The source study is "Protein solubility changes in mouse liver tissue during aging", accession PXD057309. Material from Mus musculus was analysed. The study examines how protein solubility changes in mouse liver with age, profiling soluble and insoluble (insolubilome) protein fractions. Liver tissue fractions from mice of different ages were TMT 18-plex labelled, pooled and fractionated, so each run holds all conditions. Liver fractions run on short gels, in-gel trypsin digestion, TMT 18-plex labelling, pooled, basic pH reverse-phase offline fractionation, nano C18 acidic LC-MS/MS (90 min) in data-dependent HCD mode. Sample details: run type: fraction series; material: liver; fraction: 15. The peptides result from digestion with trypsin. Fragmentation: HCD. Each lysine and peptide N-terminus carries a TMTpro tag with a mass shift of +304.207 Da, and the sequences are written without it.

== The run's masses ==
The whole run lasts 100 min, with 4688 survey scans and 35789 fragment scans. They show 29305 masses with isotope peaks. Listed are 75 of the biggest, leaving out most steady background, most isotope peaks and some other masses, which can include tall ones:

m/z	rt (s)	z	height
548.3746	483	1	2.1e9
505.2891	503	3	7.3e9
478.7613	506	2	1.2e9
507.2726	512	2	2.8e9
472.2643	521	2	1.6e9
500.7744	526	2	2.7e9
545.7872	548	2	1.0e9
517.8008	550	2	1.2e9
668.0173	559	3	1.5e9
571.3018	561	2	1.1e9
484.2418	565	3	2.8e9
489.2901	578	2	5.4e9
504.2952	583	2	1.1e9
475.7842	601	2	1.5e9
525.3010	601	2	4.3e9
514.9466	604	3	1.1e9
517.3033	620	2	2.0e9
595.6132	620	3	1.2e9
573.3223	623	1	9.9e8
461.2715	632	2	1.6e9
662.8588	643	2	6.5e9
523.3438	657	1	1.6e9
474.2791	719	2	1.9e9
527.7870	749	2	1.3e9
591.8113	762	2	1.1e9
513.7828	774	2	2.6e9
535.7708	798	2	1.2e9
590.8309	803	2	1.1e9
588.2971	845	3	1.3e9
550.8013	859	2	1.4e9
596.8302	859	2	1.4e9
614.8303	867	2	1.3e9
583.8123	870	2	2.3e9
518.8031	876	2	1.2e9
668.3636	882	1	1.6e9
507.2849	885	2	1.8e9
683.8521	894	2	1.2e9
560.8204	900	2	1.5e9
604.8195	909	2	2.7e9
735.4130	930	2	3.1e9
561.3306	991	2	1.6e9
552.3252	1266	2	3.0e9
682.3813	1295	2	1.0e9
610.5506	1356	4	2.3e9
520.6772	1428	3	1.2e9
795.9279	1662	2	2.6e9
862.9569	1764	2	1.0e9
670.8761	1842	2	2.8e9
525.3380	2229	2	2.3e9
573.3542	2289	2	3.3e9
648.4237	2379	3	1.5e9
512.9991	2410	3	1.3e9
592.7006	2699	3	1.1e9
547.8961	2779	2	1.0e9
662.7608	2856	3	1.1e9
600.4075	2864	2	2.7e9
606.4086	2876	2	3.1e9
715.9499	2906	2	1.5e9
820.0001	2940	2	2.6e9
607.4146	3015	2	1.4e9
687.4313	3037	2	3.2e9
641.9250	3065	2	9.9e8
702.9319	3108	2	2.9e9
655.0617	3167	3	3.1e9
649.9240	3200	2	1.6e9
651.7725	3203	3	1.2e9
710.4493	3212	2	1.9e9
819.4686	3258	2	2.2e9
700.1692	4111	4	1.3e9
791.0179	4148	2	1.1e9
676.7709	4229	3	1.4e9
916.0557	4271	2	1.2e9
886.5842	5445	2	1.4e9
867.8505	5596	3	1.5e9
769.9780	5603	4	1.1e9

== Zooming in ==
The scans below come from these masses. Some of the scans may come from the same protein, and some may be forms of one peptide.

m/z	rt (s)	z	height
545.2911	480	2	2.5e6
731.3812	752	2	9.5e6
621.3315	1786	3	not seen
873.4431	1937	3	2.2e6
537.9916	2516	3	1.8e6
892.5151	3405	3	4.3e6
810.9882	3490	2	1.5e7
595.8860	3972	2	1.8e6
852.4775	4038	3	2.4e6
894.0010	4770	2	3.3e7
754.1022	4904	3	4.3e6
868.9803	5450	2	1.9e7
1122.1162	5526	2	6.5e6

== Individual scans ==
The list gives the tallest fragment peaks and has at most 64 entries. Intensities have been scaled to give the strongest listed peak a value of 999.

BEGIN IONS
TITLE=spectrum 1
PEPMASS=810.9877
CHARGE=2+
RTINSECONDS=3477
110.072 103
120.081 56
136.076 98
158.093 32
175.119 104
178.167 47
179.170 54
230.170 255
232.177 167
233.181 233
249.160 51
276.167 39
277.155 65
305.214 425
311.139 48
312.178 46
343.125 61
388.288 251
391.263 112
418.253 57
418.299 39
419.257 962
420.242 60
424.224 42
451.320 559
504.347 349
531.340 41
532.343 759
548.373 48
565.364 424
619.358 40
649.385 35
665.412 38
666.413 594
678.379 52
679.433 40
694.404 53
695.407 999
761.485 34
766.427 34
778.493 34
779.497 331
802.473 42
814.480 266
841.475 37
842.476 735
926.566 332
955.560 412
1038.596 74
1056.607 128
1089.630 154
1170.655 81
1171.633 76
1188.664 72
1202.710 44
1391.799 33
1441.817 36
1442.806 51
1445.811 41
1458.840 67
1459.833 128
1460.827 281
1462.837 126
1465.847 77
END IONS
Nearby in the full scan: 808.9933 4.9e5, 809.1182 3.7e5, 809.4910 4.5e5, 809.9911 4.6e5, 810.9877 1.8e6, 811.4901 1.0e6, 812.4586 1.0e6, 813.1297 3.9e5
Annotation:
* 451.32 = y_1 +K
* 565.36 = y_2 +N
* 666.41 = y_3 +T
* 779.50 = y_4 +L
* 926.57 = y_5 +F
* 1089.63 = y_6 +Y
* 1202.71 = y_7 +L
* 419.26 = b_1 +N
* 532.34 = b_2 +L
* 695.41 = b_3 +Y
* 842.48 = b_4 +F
* 955.56 = b_5 +L
* 1056.61 = b_6 +T
* 1170.66 = b_7 +N
* 649.39 = y_3-NH3
* 761.49 = y_4-H2O
* 678.38 = b_3-NH3
* 1038.60 = b_6-H2O
* 391.26 = a_1
* 504.35 = a_2
* 814.48 = a_4
* 802.47 = prec-NH3^2
* 249.16 = internal LY-CO
* 277.16 = internal LY
* 311.14 = internal YF
* 424.22 = internal LYF
* 120.08 = imm. F
* 136.08 = imm. Y
* 305.21 = tag ion
Assignment: NLYFLTNK, probability 99%

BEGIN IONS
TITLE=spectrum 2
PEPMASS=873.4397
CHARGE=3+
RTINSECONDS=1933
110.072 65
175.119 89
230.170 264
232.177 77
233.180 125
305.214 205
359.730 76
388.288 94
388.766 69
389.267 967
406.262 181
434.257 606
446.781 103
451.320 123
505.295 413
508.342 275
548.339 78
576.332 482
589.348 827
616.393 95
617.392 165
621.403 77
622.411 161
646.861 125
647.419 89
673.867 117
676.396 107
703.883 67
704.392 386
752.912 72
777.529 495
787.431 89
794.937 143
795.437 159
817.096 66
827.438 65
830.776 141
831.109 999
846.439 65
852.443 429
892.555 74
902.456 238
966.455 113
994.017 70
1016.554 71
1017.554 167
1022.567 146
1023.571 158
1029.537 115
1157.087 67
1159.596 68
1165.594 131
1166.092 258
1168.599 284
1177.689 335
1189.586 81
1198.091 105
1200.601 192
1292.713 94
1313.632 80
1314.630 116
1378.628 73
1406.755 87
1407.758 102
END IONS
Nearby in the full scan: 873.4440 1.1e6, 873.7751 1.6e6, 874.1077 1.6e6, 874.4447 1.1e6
Annotation:
* 451.32 = y_1 +K
* 508.34 = y_2 +G
* 777.53 = y_4 +LR
* 389.27 = y_4^2
* 892.56 = y_5 +D
* 446.78 = y_5^2
* 1177.69 = y_8 +GVE
* 589.35 = y_8^2
* 1292.71 = y_9 +D
* 646.86 = y_9^2
* 1406.76 = y_10 +N
* 703.88 = y_10^2
* 434.26 = b_1 +E
* 505.30 = b_2 +A
* 576.33 = b_3 +A
* 704.39 = b_4 +Q
* 966.46 = b_6 +M[+15.9949]D
* 647.42 = y_3-NH3
* 787.43 = b_5-CH4SO
* 902.46 = b_6-CH4SO
* 406.26 = a_1
* 548.34 = a_3
* 676.40 = a_4
* 305.21 = tag ion
* 1407.76 = y_10+i
Assignment: EAAQM[+15.9949]DM[+15.9949]VNDGVEDLRGK, probability 99%

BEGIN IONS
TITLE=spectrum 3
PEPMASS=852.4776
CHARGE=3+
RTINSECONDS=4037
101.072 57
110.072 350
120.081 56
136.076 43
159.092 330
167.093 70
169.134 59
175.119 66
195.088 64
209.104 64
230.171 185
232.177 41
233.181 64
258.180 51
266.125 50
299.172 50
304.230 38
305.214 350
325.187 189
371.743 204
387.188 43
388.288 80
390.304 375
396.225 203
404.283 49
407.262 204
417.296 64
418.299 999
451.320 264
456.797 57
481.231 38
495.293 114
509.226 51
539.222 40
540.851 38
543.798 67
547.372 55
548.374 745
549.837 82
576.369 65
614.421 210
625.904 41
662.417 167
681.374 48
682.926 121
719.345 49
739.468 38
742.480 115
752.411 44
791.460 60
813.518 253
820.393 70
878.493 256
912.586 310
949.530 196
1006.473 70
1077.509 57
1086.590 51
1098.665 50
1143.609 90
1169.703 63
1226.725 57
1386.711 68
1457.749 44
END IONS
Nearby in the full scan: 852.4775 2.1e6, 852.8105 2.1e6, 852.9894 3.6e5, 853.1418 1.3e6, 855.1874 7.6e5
Annotation:
* 451.32 = y_1 +K
* 548.37 = y_2 +P
* 662.42 = y_3 +N
* 791.46 = y_4 +E
* 878.49 = y_5 +S
* 949.53 = y_6 +A
* 1086.59 = y_7 +H
* 543.80 = y_7^2
* 1143.61 = y_8 +G
* 1386.71 = y_10 +GW
* 1457.75 = y_11 +A
* 418.30 = b_1 +I
* 614.42 = b_3 +PV
* 742.48 = b_4 +Q
* 813.52 = b_5 +A
* 912.59 = b_6 +V
* 1098.67 = b_7 +W
* 1169.70 = b_8 +A
* 1226.73 = b_9 +G
* 390.30 = a_1
* 167.09 = internal GH-CO
* 195.09 = internal GH
* 209.10 = internal HA
* 266.13 = internal GHA
* 299.17 = internal VQA
* 325.19 = internal PVQ
* 396.23 = internal PVQA
* 495.29 = internal PVQAV
* 681.37 = internal PVQAVW
* 101.07 = imm. Q
* 110.07 = imm. H
* 159.09 = imm. W
* 305.21 = tag ion
Assignment: IPVQAVWAGWGHASENPK, probability 99%

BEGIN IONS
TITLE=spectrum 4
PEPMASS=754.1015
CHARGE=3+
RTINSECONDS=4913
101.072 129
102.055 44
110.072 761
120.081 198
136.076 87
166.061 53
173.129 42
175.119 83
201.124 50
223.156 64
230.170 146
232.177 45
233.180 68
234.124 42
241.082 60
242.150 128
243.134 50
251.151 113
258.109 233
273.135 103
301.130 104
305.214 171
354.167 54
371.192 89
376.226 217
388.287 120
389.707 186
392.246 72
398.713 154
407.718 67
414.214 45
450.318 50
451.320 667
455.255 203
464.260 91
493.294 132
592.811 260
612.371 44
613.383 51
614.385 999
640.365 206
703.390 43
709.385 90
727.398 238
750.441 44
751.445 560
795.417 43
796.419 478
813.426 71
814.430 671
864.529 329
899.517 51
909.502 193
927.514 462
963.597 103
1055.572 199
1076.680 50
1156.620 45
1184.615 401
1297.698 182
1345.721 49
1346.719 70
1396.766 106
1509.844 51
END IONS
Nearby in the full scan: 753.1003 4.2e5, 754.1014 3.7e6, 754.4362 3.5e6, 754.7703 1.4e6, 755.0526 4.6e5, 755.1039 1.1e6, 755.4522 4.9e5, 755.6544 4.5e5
Annotation:
* 451.32 = y_1 +K
* 614.39 = y_2 +Y
* 751.45 = y_3 +H
* 376.23 = y_3^2
* 864.53 = y_4 +L
* 963.60 = y_5 +V
* 1076.68 = y_6 +L
* 392.25 = b_1 +S
* 493.29 = b_2 +T
* 640.37 = b_3 +F
* 727.40 = b_4 +S
* 814.43 = b_5 +S
* 927.51 = b_6 +L
* 1055.57 = b_7 +Q
* 1184.62 = b_8 +E
* 1297.70 = b_9 +L
* 1396.77 = b_10 +V
* 1509.84 = b_11 +L
* 709.39 = b_4-H2O
* 796.42 = b_5-H2O
* 909.50 = b_6-H2O
* 612.37 = a_3
* 899.52 = a_6
* 1156.62 = a_8
* 173.13 = internal SL-CO
* 201.12 = internal SL
* 223.16 = internal LH-CO
* 242.15 = internal LQ
* 243.13 = internal EL
* 251.15 = internal LH
* 258.11 = internal QE
* 273.14 = internal HY-CO
* 301.13 = internal HY
* 371.19 = internal LQE
* 414.21 = internal LHY
* 101.07 = imm. Q
* 102.06 = imm. E
* 110.07 = imm. H
* 120.08 = imm. F
* 136.08 = imm. Y
* 305.21 = tag ion
Assignment: STFSSLQELVLHYK, probability 99%

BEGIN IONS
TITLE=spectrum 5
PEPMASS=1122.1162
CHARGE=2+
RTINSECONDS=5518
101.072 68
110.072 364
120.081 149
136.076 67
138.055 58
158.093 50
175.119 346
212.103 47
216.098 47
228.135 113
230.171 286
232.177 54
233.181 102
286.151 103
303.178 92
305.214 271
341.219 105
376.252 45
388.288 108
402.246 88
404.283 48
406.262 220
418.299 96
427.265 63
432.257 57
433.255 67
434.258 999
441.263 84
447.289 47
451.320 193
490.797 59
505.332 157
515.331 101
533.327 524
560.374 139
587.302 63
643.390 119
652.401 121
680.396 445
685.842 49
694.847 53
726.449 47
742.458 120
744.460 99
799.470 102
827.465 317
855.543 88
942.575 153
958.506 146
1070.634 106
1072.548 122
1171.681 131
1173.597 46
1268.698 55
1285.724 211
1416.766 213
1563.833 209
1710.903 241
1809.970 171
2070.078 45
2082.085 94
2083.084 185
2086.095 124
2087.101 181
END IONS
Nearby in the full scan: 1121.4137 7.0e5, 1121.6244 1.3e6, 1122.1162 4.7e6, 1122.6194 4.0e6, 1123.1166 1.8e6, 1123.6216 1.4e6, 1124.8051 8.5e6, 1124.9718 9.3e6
Annotation:
* 175.12 = y_1 +R
* 303.18 = y_2 +Q
* 402.25 = y_3 +V
* 515.33 = y_4 +L
* 643.39 = y_5 +Q
* 742.46 = y_6 +V
* 855.54 = y_7 +I
* 942.58 = y_8 +S
* 1070.63 = y_9 +Q
* 1171.68 = y_10 +T
* 1285.72 = y_11 +N
* 1416.77 = y_12 +M
* 1563.83 = y_13 +F
* 1710.90 = y_14 +F
* 1809.97 = y_15 +V
* 434.26 = b_1 +E
* 533.33 = b_2 +V
* 680.40 = b_3 +F
* 827.47 = b_4 +F
* 958.51 = b_5 +M
* 1072.55 = b_6 +N
* 1173.60 = b_7 +T
* 158.09 = y_1-NH3
* 286.15 = y_2-NH3
* 1268.70 = y_11-NH3
* 406.26 = a_1
* 505.33 = a_2
* 652.40 = a_3
* 799.47 = a_4
* 216.10 = internal NT
* 228.14 = internal VQ
* 341.22 = internal IVQ
* 101.07 = imm. Q
* 120.08 = imm. F
* 305.21 = tag ion
Assignment: EVFFMNTQSIVQLVQR, probability 99%

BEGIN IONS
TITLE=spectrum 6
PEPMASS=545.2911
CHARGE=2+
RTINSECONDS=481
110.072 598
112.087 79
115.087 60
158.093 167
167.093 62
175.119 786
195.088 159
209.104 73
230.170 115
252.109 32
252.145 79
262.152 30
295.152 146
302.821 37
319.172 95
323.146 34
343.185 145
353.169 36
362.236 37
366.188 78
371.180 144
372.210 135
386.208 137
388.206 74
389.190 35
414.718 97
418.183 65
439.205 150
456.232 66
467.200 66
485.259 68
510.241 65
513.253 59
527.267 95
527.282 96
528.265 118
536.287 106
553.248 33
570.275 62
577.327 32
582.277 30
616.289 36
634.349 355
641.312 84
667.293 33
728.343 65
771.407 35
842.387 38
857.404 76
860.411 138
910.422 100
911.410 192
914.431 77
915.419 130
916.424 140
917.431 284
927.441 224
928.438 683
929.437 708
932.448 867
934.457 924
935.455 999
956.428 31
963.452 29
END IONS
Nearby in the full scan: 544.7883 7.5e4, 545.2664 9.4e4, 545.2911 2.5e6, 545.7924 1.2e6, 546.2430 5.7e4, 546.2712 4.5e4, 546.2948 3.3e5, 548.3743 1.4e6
Annotation:
* 175.12 = y_1 +R
* 262.15 = y_2 +S
* 319.17 = y_3 +G
* 456.23 = y_4 +H
* 513.25 = y_5 +G
* 570.28 = y_6 +G
* 641.31 = y_7 +A
* 728.34 = y_8 +S
* 362.24 = b_1 +G
* 577.33 = b_4 +SAG
* 634.35 = b_5 +G
* 771.41 = b_6 +H
* 386.21 = b_6^2
* 414.72 = b_7^2 +G
* 158.09 = y_1-NH3
* 439.21 = y_4-NH3
* 553.25 = y_6-NH3
* 536.29 = prec-H2O^2
* 252.11 = internal GGH
* 323.15 = internal AGGH
* 110.07 = imm. H
* 112.09 = imm. R-NH3
Assignment: GSAGGHGSR, probability 99%

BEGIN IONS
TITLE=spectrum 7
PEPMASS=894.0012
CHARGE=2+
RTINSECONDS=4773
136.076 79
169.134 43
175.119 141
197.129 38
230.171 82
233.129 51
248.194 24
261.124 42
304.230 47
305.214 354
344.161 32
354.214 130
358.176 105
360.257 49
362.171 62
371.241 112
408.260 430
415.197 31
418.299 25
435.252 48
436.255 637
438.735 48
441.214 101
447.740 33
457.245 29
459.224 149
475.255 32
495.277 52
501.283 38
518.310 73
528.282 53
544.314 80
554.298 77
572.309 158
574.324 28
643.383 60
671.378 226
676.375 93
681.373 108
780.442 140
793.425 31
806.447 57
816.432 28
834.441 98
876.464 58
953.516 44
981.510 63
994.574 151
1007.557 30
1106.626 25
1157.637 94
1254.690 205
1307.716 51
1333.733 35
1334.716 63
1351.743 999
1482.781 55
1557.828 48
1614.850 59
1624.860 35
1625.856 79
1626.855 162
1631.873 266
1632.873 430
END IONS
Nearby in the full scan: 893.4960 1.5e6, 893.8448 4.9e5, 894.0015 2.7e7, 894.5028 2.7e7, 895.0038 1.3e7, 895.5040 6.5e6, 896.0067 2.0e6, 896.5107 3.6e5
Annotation:
* 175.12 = y_1 +R
* 371.24 = y_3 +PV
* 518.31 = y_4 +F
* 681.37 = y_5 +Y
* 780.44 = y_6 +V
* 994.57 = y_8 +TI
* 1157.64 = y_9 +Y
* 1254.69 = y_10 +P
* 1351.74 = y_11 +P
* 676.38 = y_11^2
* 436.26 = b_1 +M
* 793.43 = b_4 +PPY
* 1007.56 = b_6 +TI
* 1106.63 = b_7 +V
* 354.21 = y_3-NH3
* 501.28 = y_4-NH3
* 1333.73 = y_11-H2O
* 1334.72 = y_11-NH3
* 876.46 = b_5-H2O
* 408.26 = a_1
* 169.13 = internal PV-CO
* 197.13 = internal PV
* 233.13 = internal PY-CO
* 261.12 = internal PY
* 344.16 = internal PYT-H2O
* 358.18 = internal PPY
* 362.17 = internal PYT
* 459.22 = internal PPYT
* 475.26 = internal PYTI
* 572.31 = internal PPYTI
* 574.32 = internal PYTIV
* 671.38 = internal PPYTIV
* 136.08 = imm. Y
* 305.21 = tag ion
Assignment: MPPYTIVYFPVR, probability 99%

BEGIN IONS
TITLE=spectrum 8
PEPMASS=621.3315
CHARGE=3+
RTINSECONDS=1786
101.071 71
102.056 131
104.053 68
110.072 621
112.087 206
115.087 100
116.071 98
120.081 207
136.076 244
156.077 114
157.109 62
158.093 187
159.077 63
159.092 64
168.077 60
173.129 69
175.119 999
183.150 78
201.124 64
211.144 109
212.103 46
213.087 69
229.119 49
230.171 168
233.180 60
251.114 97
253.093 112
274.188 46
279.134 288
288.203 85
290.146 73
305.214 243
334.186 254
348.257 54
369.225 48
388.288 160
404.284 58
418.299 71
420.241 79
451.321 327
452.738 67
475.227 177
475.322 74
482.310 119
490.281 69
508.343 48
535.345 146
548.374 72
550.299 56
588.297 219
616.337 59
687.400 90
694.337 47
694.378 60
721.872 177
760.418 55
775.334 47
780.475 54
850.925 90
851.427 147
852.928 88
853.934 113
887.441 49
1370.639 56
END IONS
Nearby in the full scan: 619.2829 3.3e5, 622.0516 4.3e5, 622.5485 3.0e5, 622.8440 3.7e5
Annotation:
* 175.12 = y_1 +R
* 490.28 = y_4 +LMA
* 452.74 = y_7^2 +ERE
* 588.30 = y_10^2 +AAE
* 694.34 = y_12^2 +PD
* 404.28 = b_1 +V
* 475.32 = b_2 +A
* 687.40 = b_4 +PD
* 157.11 = y_1-H2O
* 158.09 = y_1-NH3
* 887.44 = y_7-NH3
* 1370.64 = y_12-NH3
* 102.06 = imm. E
* 104.05 = imm. M
* 112.09 = imm. R-NH3
* 305.21 = tag ion
Assignment: VAPDAAEERELMAR, probability 90%

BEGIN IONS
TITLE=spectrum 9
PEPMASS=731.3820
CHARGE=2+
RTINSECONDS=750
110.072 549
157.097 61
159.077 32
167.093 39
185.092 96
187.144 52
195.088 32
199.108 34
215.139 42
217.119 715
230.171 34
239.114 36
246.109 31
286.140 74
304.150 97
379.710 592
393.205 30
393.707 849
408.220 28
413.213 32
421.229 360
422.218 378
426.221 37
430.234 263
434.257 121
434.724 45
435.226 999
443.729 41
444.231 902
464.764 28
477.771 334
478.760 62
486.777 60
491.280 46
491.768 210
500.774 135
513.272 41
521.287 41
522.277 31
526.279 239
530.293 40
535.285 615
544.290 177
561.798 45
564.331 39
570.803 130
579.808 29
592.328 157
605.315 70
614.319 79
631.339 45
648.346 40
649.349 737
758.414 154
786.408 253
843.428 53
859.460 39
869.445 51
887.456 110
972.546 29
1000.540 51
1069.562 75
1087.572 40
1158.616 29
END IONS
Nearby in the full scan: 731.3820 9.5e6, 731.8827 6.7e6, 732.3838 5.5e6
Annotation:
* 217.12 = y_2 +PT
* 304.15 = y_3 +S
* 434.26 = b_1 +E
* 491.28 = b_2 +G
* 592.33 = b_3 +T
* 649.35 = b_4 +G
* 786.41 = b_5 +H
* 887.46 = b_6 +T
* 444.23 = b_6^2
* 1000.54 = b_7 +L
* 500.77 = b_7^2
* 1087.57 = b_8 +S
* 544.29 = b_8^2
* 1158.62 = b_9 +A
* 579.81 = b_9^2
* 199.11 = y_2-H2O
* 286.14 = y_3-H2O
* 631.34 = b_4-H2O
* 869.45 = b_6-H2O
* 435.23 = b_6-H2O^2
* 491.77 = b_7-H2O^2
* 1069.56 = b_8-H2O
* 535.29 = b_8-H2O^2
* 570.80 = b_9-H2O^2
* 614.32 = b_10-H2O^2
* 564.33 = a_3
* 758.41 = a_5
* 859.46 = a_6
* 972.55 = a_7
* 157.10 = internal SP-CO
* 159.08 = internal GT
* 167.09 = internal GH-CO
* 185.09 = internal SP
* 187.14 = internal TL-CO
* 195.09 = internal GH
* 215.14 = internal TL
* 239.11 = internal HT
* 246.11 = internal SAS
* 110.07 = imm. H
Assignment: EGTGHTLSASPT, probability 99%

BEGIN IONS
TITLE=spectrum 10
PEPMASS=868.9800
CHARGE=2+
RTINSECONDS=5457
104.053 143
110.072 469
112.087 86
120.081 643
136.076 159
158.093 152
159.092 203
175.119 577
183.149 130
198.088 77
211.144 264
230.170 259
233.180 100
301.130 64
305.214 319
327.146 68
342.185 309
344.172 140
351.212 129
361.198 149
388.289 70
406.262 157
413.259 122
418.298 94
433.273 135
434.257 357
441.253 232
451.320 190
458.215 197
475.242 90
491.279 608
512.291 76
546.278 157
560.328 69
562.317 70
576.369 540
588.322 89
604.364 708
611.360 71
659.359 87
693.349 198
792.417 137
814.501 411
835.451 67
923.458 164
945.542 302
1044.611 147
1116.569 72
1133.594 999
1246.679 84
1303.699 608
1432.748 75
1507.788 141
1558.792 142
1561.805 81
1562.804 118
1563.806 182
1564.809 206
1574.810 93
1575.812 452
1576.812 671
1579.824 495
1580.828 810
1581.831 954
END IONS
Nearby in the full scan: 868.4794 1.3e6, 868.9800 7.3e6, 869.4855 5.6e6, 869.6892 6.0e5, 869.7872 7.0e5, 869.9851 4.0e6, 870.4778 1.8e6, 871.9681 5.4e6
Annotation:
* 175.12 = y_1 +R
* 361.20 = y_2 +W
* 475.24 = y_3 +N
* 546.28 = y_4 +A
* 693.35 = y_5 +F
* 792.42 = y_6 +V
* 923.46 = y_7 +M
* 1133.59 = y_9 +PL
* 1246.68 = y_10 +L
* 1303.70 = y_11 +G
* 434.26 = b_1 +E
* 491.28 = b_2 +G
* 604.36 = b_3 +L
* 814.50 = b_5 +PL
* 945.54 = b_6 +M
* 1044.61 = b_7 +V
* 158.09 = y_1-NH3
* 344.17 = y_2-NH3
* 458.22 = y_3-NH3
* 1116.57 = y_9-NH3
* 406.26 = a_1
* 576.37 = a_3
* 183.15 = internal LP-CO
* 211.14 = internal LP
* 301.13 = internal NW
* 342.19 = internal PLM
* 441.25 = internal PLMV
* 588.32 = internal PLMVF
* 659.36 = internal PLMVFA
* 104.05 = imm. M
* 112.09 = imm. R-NH3
* 120.08 = imm. F
* 159.09 = imm. W
* 305.21 = tag ion
Assignment: EGLPLMVFANWR, probability 99%

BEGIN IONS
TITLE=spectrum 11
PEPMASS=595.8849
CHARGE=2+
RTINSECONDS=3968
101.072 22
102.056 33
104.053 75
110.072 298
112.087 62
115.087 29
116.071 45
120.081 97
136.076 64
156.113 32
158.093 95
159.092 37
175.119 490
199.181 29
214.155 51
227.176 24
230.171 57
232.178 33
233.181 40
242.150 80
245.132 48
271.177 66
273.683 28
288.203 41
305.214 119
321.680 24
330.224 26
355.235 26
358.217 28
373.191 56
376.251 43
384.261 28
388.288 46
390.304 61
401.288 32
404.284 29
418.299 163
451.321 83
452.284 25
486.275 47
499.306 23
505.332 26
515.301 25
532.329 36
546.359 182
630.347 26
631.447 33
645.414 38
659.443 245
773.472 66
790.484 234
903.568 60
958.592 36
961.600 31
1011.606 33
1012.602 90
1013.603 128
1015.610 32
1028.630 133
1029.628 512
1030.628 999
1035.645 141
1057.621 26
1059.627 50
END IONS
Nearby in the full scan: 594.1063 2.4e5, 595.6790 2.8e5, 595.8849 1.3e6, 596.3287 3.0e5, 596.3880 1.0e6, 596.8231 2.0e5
Annotation:
* 175.12 = y_1 +R
* 288.20 = y_2 +L
* 401.29 = y_3 +L
* 532.33 = y_4 +M
* 645.41 = y_5 +I
* 773.47 = y_6 +Q
* 418.30 = b_1 +I
* 546.36 = b_2 +Q
* 659.44 = b_3 +I
* 790.48 = b_4 +M
* 903.57 = b_5 +L
* 158.09 = y_1-NH3
* 271.18 = y_2-NH3
* 384.26 = y_3-NH3
* 515.30 = y_4-NH3
* 390.30 = a_1
* 631.45 = a_3
* 358.22 = internal IML
* 373.19 = internal QIM
* 486.28 = internal QIML
* 101.07 = imm. Q
* 104.05 = imm. M
* 112.09 = imm. R-NH3
* 305.21 = tag ion
Assignment: IQIMLLR, probability 99%

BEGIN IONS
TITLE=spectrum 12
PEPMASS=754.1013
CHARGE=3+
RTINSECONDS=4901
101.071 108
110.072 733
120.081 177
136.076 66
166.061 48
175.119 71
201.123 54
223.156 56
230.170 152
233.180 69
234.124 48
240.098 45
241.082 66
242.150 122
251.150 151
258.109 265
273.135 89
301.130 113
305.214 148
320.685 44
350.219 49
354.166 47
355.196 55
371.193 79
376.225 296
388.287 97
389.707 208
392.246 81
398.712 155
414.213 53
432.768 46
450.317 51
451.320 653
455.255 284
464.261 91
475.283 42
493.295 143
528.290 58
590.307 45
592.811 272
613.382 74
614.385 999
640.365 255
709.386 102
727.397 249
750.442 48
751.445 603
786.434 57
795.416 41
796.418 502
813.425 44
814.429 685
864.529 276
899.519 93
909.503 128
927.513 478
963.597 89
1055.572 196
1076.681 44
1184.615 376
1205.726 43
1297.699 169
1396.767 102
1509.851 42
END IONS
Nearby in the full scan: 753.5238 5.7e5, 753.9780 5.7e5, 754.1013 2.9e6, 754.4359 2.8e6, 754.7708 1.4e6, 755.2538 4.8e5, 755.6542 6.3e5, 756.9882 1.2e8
The same precursor as scan 4 and at about the same time. Recurring here: that scan's b_11, y_1, y_2, y_3, y_3^2, y_4, y_5 and y_6.
Annotation:
* 451.32 = y_1 +K
* 614.39 = y_2 +Y
* 751.45 = y_3 +H
* 376.23 = y_3^2
* 864.53 = y_4 +L
* 432.77 = y_4^2
* 963.60 = y_5 +V
* 1076.68 = y_6 +L
* 1205.73 = y_7 +E
* 392.25 = b_1 +S
* 493.30 = b_2 +T
* 640.37 = b_3 +F
* 727.40 = b_4 +S
* 814.43 = b_5 +S
* 927.51 = b_6 +L
* 1055.57 = b_7 +Q
* 1184.62 = b_8 +E
* 1297.70 = b_9 +L
* 1396.77 = b_10 +V
* 1509.85 = b_11 +L
* 475.28 = b_2-H2O
* 709.39 = b_4-H2O
* 796.42 = b_5-H2O
* 909.50 = b_6-H2O
* 786.43 = a_5
* 899.52 = a_6
* 201.12 = internal SL
* 223.16 = internal LH-CO
* 240.10 = internal QE-H2O
* 242.15 = internal LQ
* 251.15 = internal LH
* 258.11 = internal QE
* 273.14 = internal HY-CO
* 301.13 = internal HY
* 350.22 = internal VLH
* 371.19 = internal LQE
* 414.21 = internal LHY
* 101.07 = imm. Q
* 110.07 = imm. H
* 120.08 = imm. F
* 136.08 = imm. Y
* 305.21 = tag ion
Assignment: STFSSLQELVLHYK, probability 99%

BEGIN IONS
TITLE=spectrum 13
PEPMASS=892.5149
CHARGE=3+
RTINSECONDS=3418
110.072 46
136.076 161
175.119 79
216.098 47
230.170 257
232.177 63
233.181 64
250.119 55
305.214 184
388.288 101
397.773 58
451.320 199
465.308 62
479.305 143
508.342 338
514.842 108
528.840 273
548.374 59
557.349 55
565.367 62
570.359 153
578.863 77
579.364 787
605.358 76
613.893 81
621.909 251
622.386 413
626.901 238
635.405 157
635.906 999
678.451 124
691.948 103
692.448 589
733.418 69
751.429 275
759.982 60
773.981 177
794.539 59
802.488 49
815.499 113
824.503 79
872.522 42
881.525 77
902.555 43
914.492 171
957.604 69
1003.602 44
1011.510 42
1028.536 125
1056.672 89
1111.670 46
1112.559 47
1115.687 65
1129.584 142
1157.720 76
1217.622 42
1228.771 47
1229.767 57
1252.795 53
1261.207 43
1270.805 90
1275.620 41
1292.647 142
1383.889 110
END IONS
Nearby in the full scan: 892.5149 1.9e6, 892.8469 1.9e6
Annotation:
* 451.32 = y_1 +K
* 508.34 = y_2 +G
* 622.39 = y_3 +N
* 751.43 = y_4 +E
* 914.49 = y_5 +Y
* 1028.54 = y_6 +N
* 1129.58 = y_7 +T
* 1292.65 = y_8 +Y
* 794.54 = b_2 +GK
* 397.77 = b_2^2
* 957.60 = b_3 +Y
* 479.31 = b_3^2
* 1056.67 = b_4 +V
* 528.84 = b_4^2
* 1157.72 = b_5 +T
* 579.36 = b_5^2
* 1270.81 = b_6 +L
* 635.91 = b_6^2
* 1383.89 = b_7 +I
* 692.45 = b_7^2
* 773.98 = b_8^2 +Y
* 824.50 = b_9^2 +T
* 881.53 = b_10^2 +N
* 605.36 = y_3-NH3
* 733.42 = y_4-H2O
* 1011.51 = y_6-NH3
* 1112.56 = y_7-NH3
* 1275.62 = y_8-NH3
* 570.36 = b_5-H2O^2
* 1252.80 = b_6-H2O
* 626.90 = b_6-H2O^2
* 815.50 = b_9-H2O^2
* 872.52 = b_10-H2O^2
* 216.10 = internal TN
* 136.08 = imm. Y
* 305.21 = tag ion
Assignment: GKYVTLIYTNYENGK, probability 99%

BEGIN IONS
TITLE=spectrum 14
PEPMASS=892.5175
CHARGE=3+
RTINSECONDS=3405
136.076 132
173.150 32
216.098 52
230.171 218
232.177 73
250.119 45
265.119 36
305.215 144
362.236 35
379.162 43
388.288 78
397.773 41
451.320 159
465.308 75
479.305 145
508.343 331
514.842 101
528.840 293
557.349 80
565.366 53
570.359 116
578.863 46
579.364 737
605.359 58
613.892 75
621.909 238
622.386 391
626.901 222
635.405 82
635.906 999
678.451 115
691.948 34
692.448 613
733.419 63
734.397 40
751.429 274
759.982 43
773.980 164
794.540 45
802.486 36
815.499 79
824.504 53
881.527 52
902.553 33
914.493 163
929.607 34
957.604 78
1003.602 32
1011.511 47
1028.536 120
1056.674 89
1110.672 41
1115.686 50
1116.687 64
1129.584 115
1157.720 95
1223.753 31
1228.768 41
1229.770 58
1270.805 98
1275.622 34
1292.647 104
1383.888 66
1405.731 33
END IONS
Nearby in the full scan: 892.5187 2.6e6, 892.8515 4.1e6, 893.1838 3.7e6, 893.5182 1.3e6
Same precursor as scan 13 and at about the same time. The peaks in common include that scan's y_1, y_2, y_3, y_4, y_5, y_6, y_7 and y_8.
Annotation:
* 451.32 = y_1 +K
* 508.34 = y_2 +G
* 622.39 = y_3 +N
* 751.43 = y_4 +E
* 914.49 = y_5 +Y
* 1028.54 = y_6 +N
* 1129.58 = y_7 +T
* 1292.65 = y_8 +Y
* 1405.73 = y_9 +I
* 362.24 = b_1 +G
* 794.54 = b_2 +K
* 397.77 = b_2^2
* 957.60 = b_3 +Y
* 479.31 = b_3^2
* 1056.67 = b_4 +V
* 528.84 = b_4^2
* 1157.72 = b_5 +T
* 579.36 = b_5^2
* 1270.81 = b_6 +L
* 635.91 = b_6^2
* 1383.89 = b_7 +I
* 692.45 = b_7^2
* 773.98 = b_8^2 +Y
* 824.50 = b_9^2 +T
* 881.53 = b_10^2 +N
* 605.36 = y_3-NH3
* 733.42 = y_4-H2O
* 734.40 = y_4-NH3
* 1011.51 = y_6-NH3
* 1275.62 = y_8-NH3
* 570.36 = b_5-H2O^2
* 626.90 = b_6-H2O^2
* 815.50 = b_9-H2O^2
* 929.61 = a_3
* 216.10 = internal TN
* 265.12 = internal YT
* 379.16 = internal YTN
* 136.08 = imm. Y
* 305.22 = tag ion
Assignment: GKYVTLIYTNYENGK, probability 99%

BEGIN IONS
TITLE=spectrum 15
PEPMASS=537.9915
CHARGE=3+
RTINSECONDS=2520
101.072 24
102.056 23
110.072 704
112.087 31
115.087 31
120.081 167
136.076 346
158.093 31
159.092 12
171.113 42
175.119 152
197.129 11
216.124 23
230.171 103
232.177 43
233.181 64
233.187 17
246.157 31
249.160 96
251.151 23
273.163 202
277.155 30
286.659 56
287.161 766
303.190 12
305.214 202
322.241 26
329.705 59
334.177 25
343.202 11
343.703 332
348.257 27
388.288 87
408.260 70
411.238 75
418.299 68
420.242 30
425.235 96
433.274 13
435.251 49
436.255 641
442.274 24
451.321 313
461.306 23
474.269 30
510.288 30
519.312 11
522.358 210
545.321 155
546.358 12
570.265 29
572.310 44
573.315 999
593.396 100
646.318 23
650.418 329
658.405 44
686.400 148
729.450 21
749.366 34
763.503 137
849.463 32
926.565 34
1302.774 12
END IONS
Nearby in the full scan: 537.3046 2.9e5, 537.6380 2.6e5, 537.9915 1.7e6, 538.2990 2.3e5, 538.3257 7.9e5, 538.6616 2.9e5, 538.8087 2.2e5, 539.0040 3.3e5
Annotation:
* 451.32 = y_1 +K
* 522.36 = y_2 +A
* 593.40 = y_3 +A
* 650.42 = y_4 +G
* 763.50 = y_5 +L
* 926.57 = y_6 +Y
* 436.26 = b_1 +M
* 573.32 = b_2 +H
* 287.16 = b_2^2
* 686.40 = b_3 +L
* 343.70 = b_3^2
* 849.46 = b_4 +Y
* 425.24 = b_4^2
* 510.29 = b_6^2 +LG
* 408.26 = a_1
* 545.32 = a_2
* 658.41 = a_3
* 171.11 = internal LG
* 249.16 = internal LY-CO
* 251.15 = internal HL
* 277.16 = internal LY
* 334.18 = internal YLG
* 110.07 = imm. H
* 136.08 = imm. Y
* 305.21 = tag ion
Assignment: MHLYLGAAK, probability 99%

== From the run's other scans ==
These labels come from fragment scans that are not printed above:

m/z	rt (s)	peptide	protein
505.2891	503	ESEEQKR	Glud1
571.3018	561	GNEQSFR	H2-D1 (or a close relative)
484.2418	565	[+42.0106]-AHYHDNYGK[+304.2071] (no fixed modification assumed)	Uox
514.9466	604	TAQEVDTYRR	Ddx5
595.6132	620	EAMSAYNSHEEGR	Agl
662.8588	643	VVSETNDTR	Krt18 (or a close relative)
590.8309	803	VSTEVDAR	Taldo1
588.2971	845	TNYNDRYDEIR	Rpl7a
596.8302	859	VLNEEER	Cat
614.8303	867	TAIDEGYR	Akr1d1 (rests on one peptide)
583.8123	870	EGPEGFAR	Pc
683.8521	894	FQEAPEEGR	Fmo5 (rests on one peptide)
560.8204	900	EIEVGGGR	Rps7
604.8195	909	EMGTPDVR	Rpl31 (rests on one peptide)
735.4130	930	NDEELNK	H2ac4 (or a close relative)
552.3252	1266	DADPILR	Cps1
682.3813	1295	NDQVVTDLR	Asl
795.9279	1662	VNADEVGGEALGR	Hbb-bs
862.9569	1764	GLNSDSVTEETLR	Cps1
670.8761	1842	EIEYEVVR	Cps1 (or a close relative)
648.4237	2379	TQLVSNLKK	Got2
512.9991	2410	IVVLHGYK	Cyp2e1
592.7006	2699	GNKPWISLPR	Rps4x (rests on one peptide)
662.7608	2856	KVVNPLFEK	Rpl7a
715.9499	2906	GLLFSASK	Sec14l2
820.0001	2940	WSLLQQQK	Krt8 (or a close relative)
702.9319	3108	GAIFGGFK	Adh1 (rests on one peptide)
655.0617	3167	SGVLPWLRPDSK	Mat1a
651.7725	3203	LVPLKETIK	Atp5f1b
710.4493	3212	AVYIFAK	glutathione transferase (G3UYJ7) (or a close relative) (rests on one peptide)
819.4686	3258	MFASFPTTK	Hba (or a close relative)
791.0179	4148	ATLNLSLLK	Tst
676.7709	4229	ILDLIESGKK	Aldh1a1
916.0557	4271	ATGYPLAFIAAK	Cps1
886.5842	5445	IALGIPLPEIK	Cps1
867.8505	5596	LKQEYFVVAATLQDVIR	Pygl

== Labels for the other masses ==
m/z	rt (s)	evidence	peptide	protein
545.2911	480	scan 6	GSAGGHGSR	Eif4h
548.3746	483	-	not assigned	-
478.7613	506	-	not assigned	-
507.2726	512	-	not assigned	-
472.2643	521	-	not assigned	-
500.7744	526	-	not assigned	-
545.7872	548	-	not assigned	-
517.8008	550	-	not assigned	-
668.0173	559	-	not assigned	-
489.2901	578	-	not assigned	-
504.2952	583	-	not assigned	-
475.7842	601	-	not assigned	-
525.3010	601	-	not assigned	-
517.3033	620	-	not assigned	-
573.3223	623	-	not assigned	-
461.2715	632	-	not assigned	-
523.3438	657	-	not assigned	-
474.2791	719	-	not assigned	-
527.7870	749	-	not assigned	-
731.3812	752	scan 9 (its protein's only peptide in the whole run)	EGTGHTLSASPT	Rgl3 (rests on one peptide)
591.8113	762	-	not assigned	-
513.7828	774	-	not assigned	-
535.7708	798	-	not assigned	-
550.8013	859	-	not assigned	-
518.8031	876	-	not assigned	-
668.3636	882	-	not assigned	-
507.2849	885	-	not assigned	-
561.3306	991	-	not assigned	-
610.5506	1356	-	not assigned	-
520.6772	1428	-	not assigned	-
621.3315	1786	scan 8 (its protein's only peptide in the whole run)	VAPDAAEERELMAR	Nop9 (rests on one peptide)
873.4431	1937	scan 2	EAAQM[+15.9949]DM[+15.9949]VNDGVEDLRGK	Gstp1
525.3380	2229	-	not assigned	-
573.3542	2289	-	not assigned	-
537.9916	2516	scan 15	MHLYLGAAK	Acaca (or a close relative)
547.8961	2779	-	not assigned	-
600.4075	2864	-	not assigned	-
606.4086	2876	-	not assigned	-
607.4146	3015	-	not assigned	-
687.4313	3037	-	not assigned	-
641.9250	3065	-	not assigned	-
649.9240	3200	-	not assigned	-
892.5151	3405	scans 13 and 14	GKYVTLIYTNYENGK	Gstp1
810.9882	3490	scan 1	NLYFLTNK	Efr3a
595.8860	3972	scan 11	IQIMLLR	Efr3a
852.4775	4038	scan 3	IPVQAVWAGWGHASENPK	Acaca (or a close relative)
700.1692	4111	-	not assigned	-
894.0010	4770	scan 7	MPPYTIVYFPVR	Gstp1
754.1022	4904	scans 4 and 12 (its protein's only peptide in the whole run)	STFSSLQELVLHYK	Hck (rests on one peptide)
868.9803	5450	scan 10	EGLPLMVFANWR	Acaca
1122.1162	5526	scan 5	EVFFMNTQSIVQLVQR	Acaca (or a close relative)
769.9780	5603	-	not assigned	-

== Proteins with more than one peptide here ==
- Scans 1 and 11: 2 peptides of Protein EFR3 homolog A (Efr3a, Q8BG67). These scans cover residues 430-436 and 655-662 of its 819 residues.
- Scans 2, 7, 13 and 14: 3 peptides of Glutathione S-transferase P 1 (Gstp1, P19157). These scans cover residues 1-12 and 86-116 of its 210 residues.
- Scans 3, 5, 10 and 15: 4 peptides of Acetyl-CoA carboxylase 1 (Acaca, Q5SWU9). These scans cover residues 199-216, 958-973, 1400-1408 and 2035-2046 of its 2345 residues. 3 of the peptides could also come from a close relative.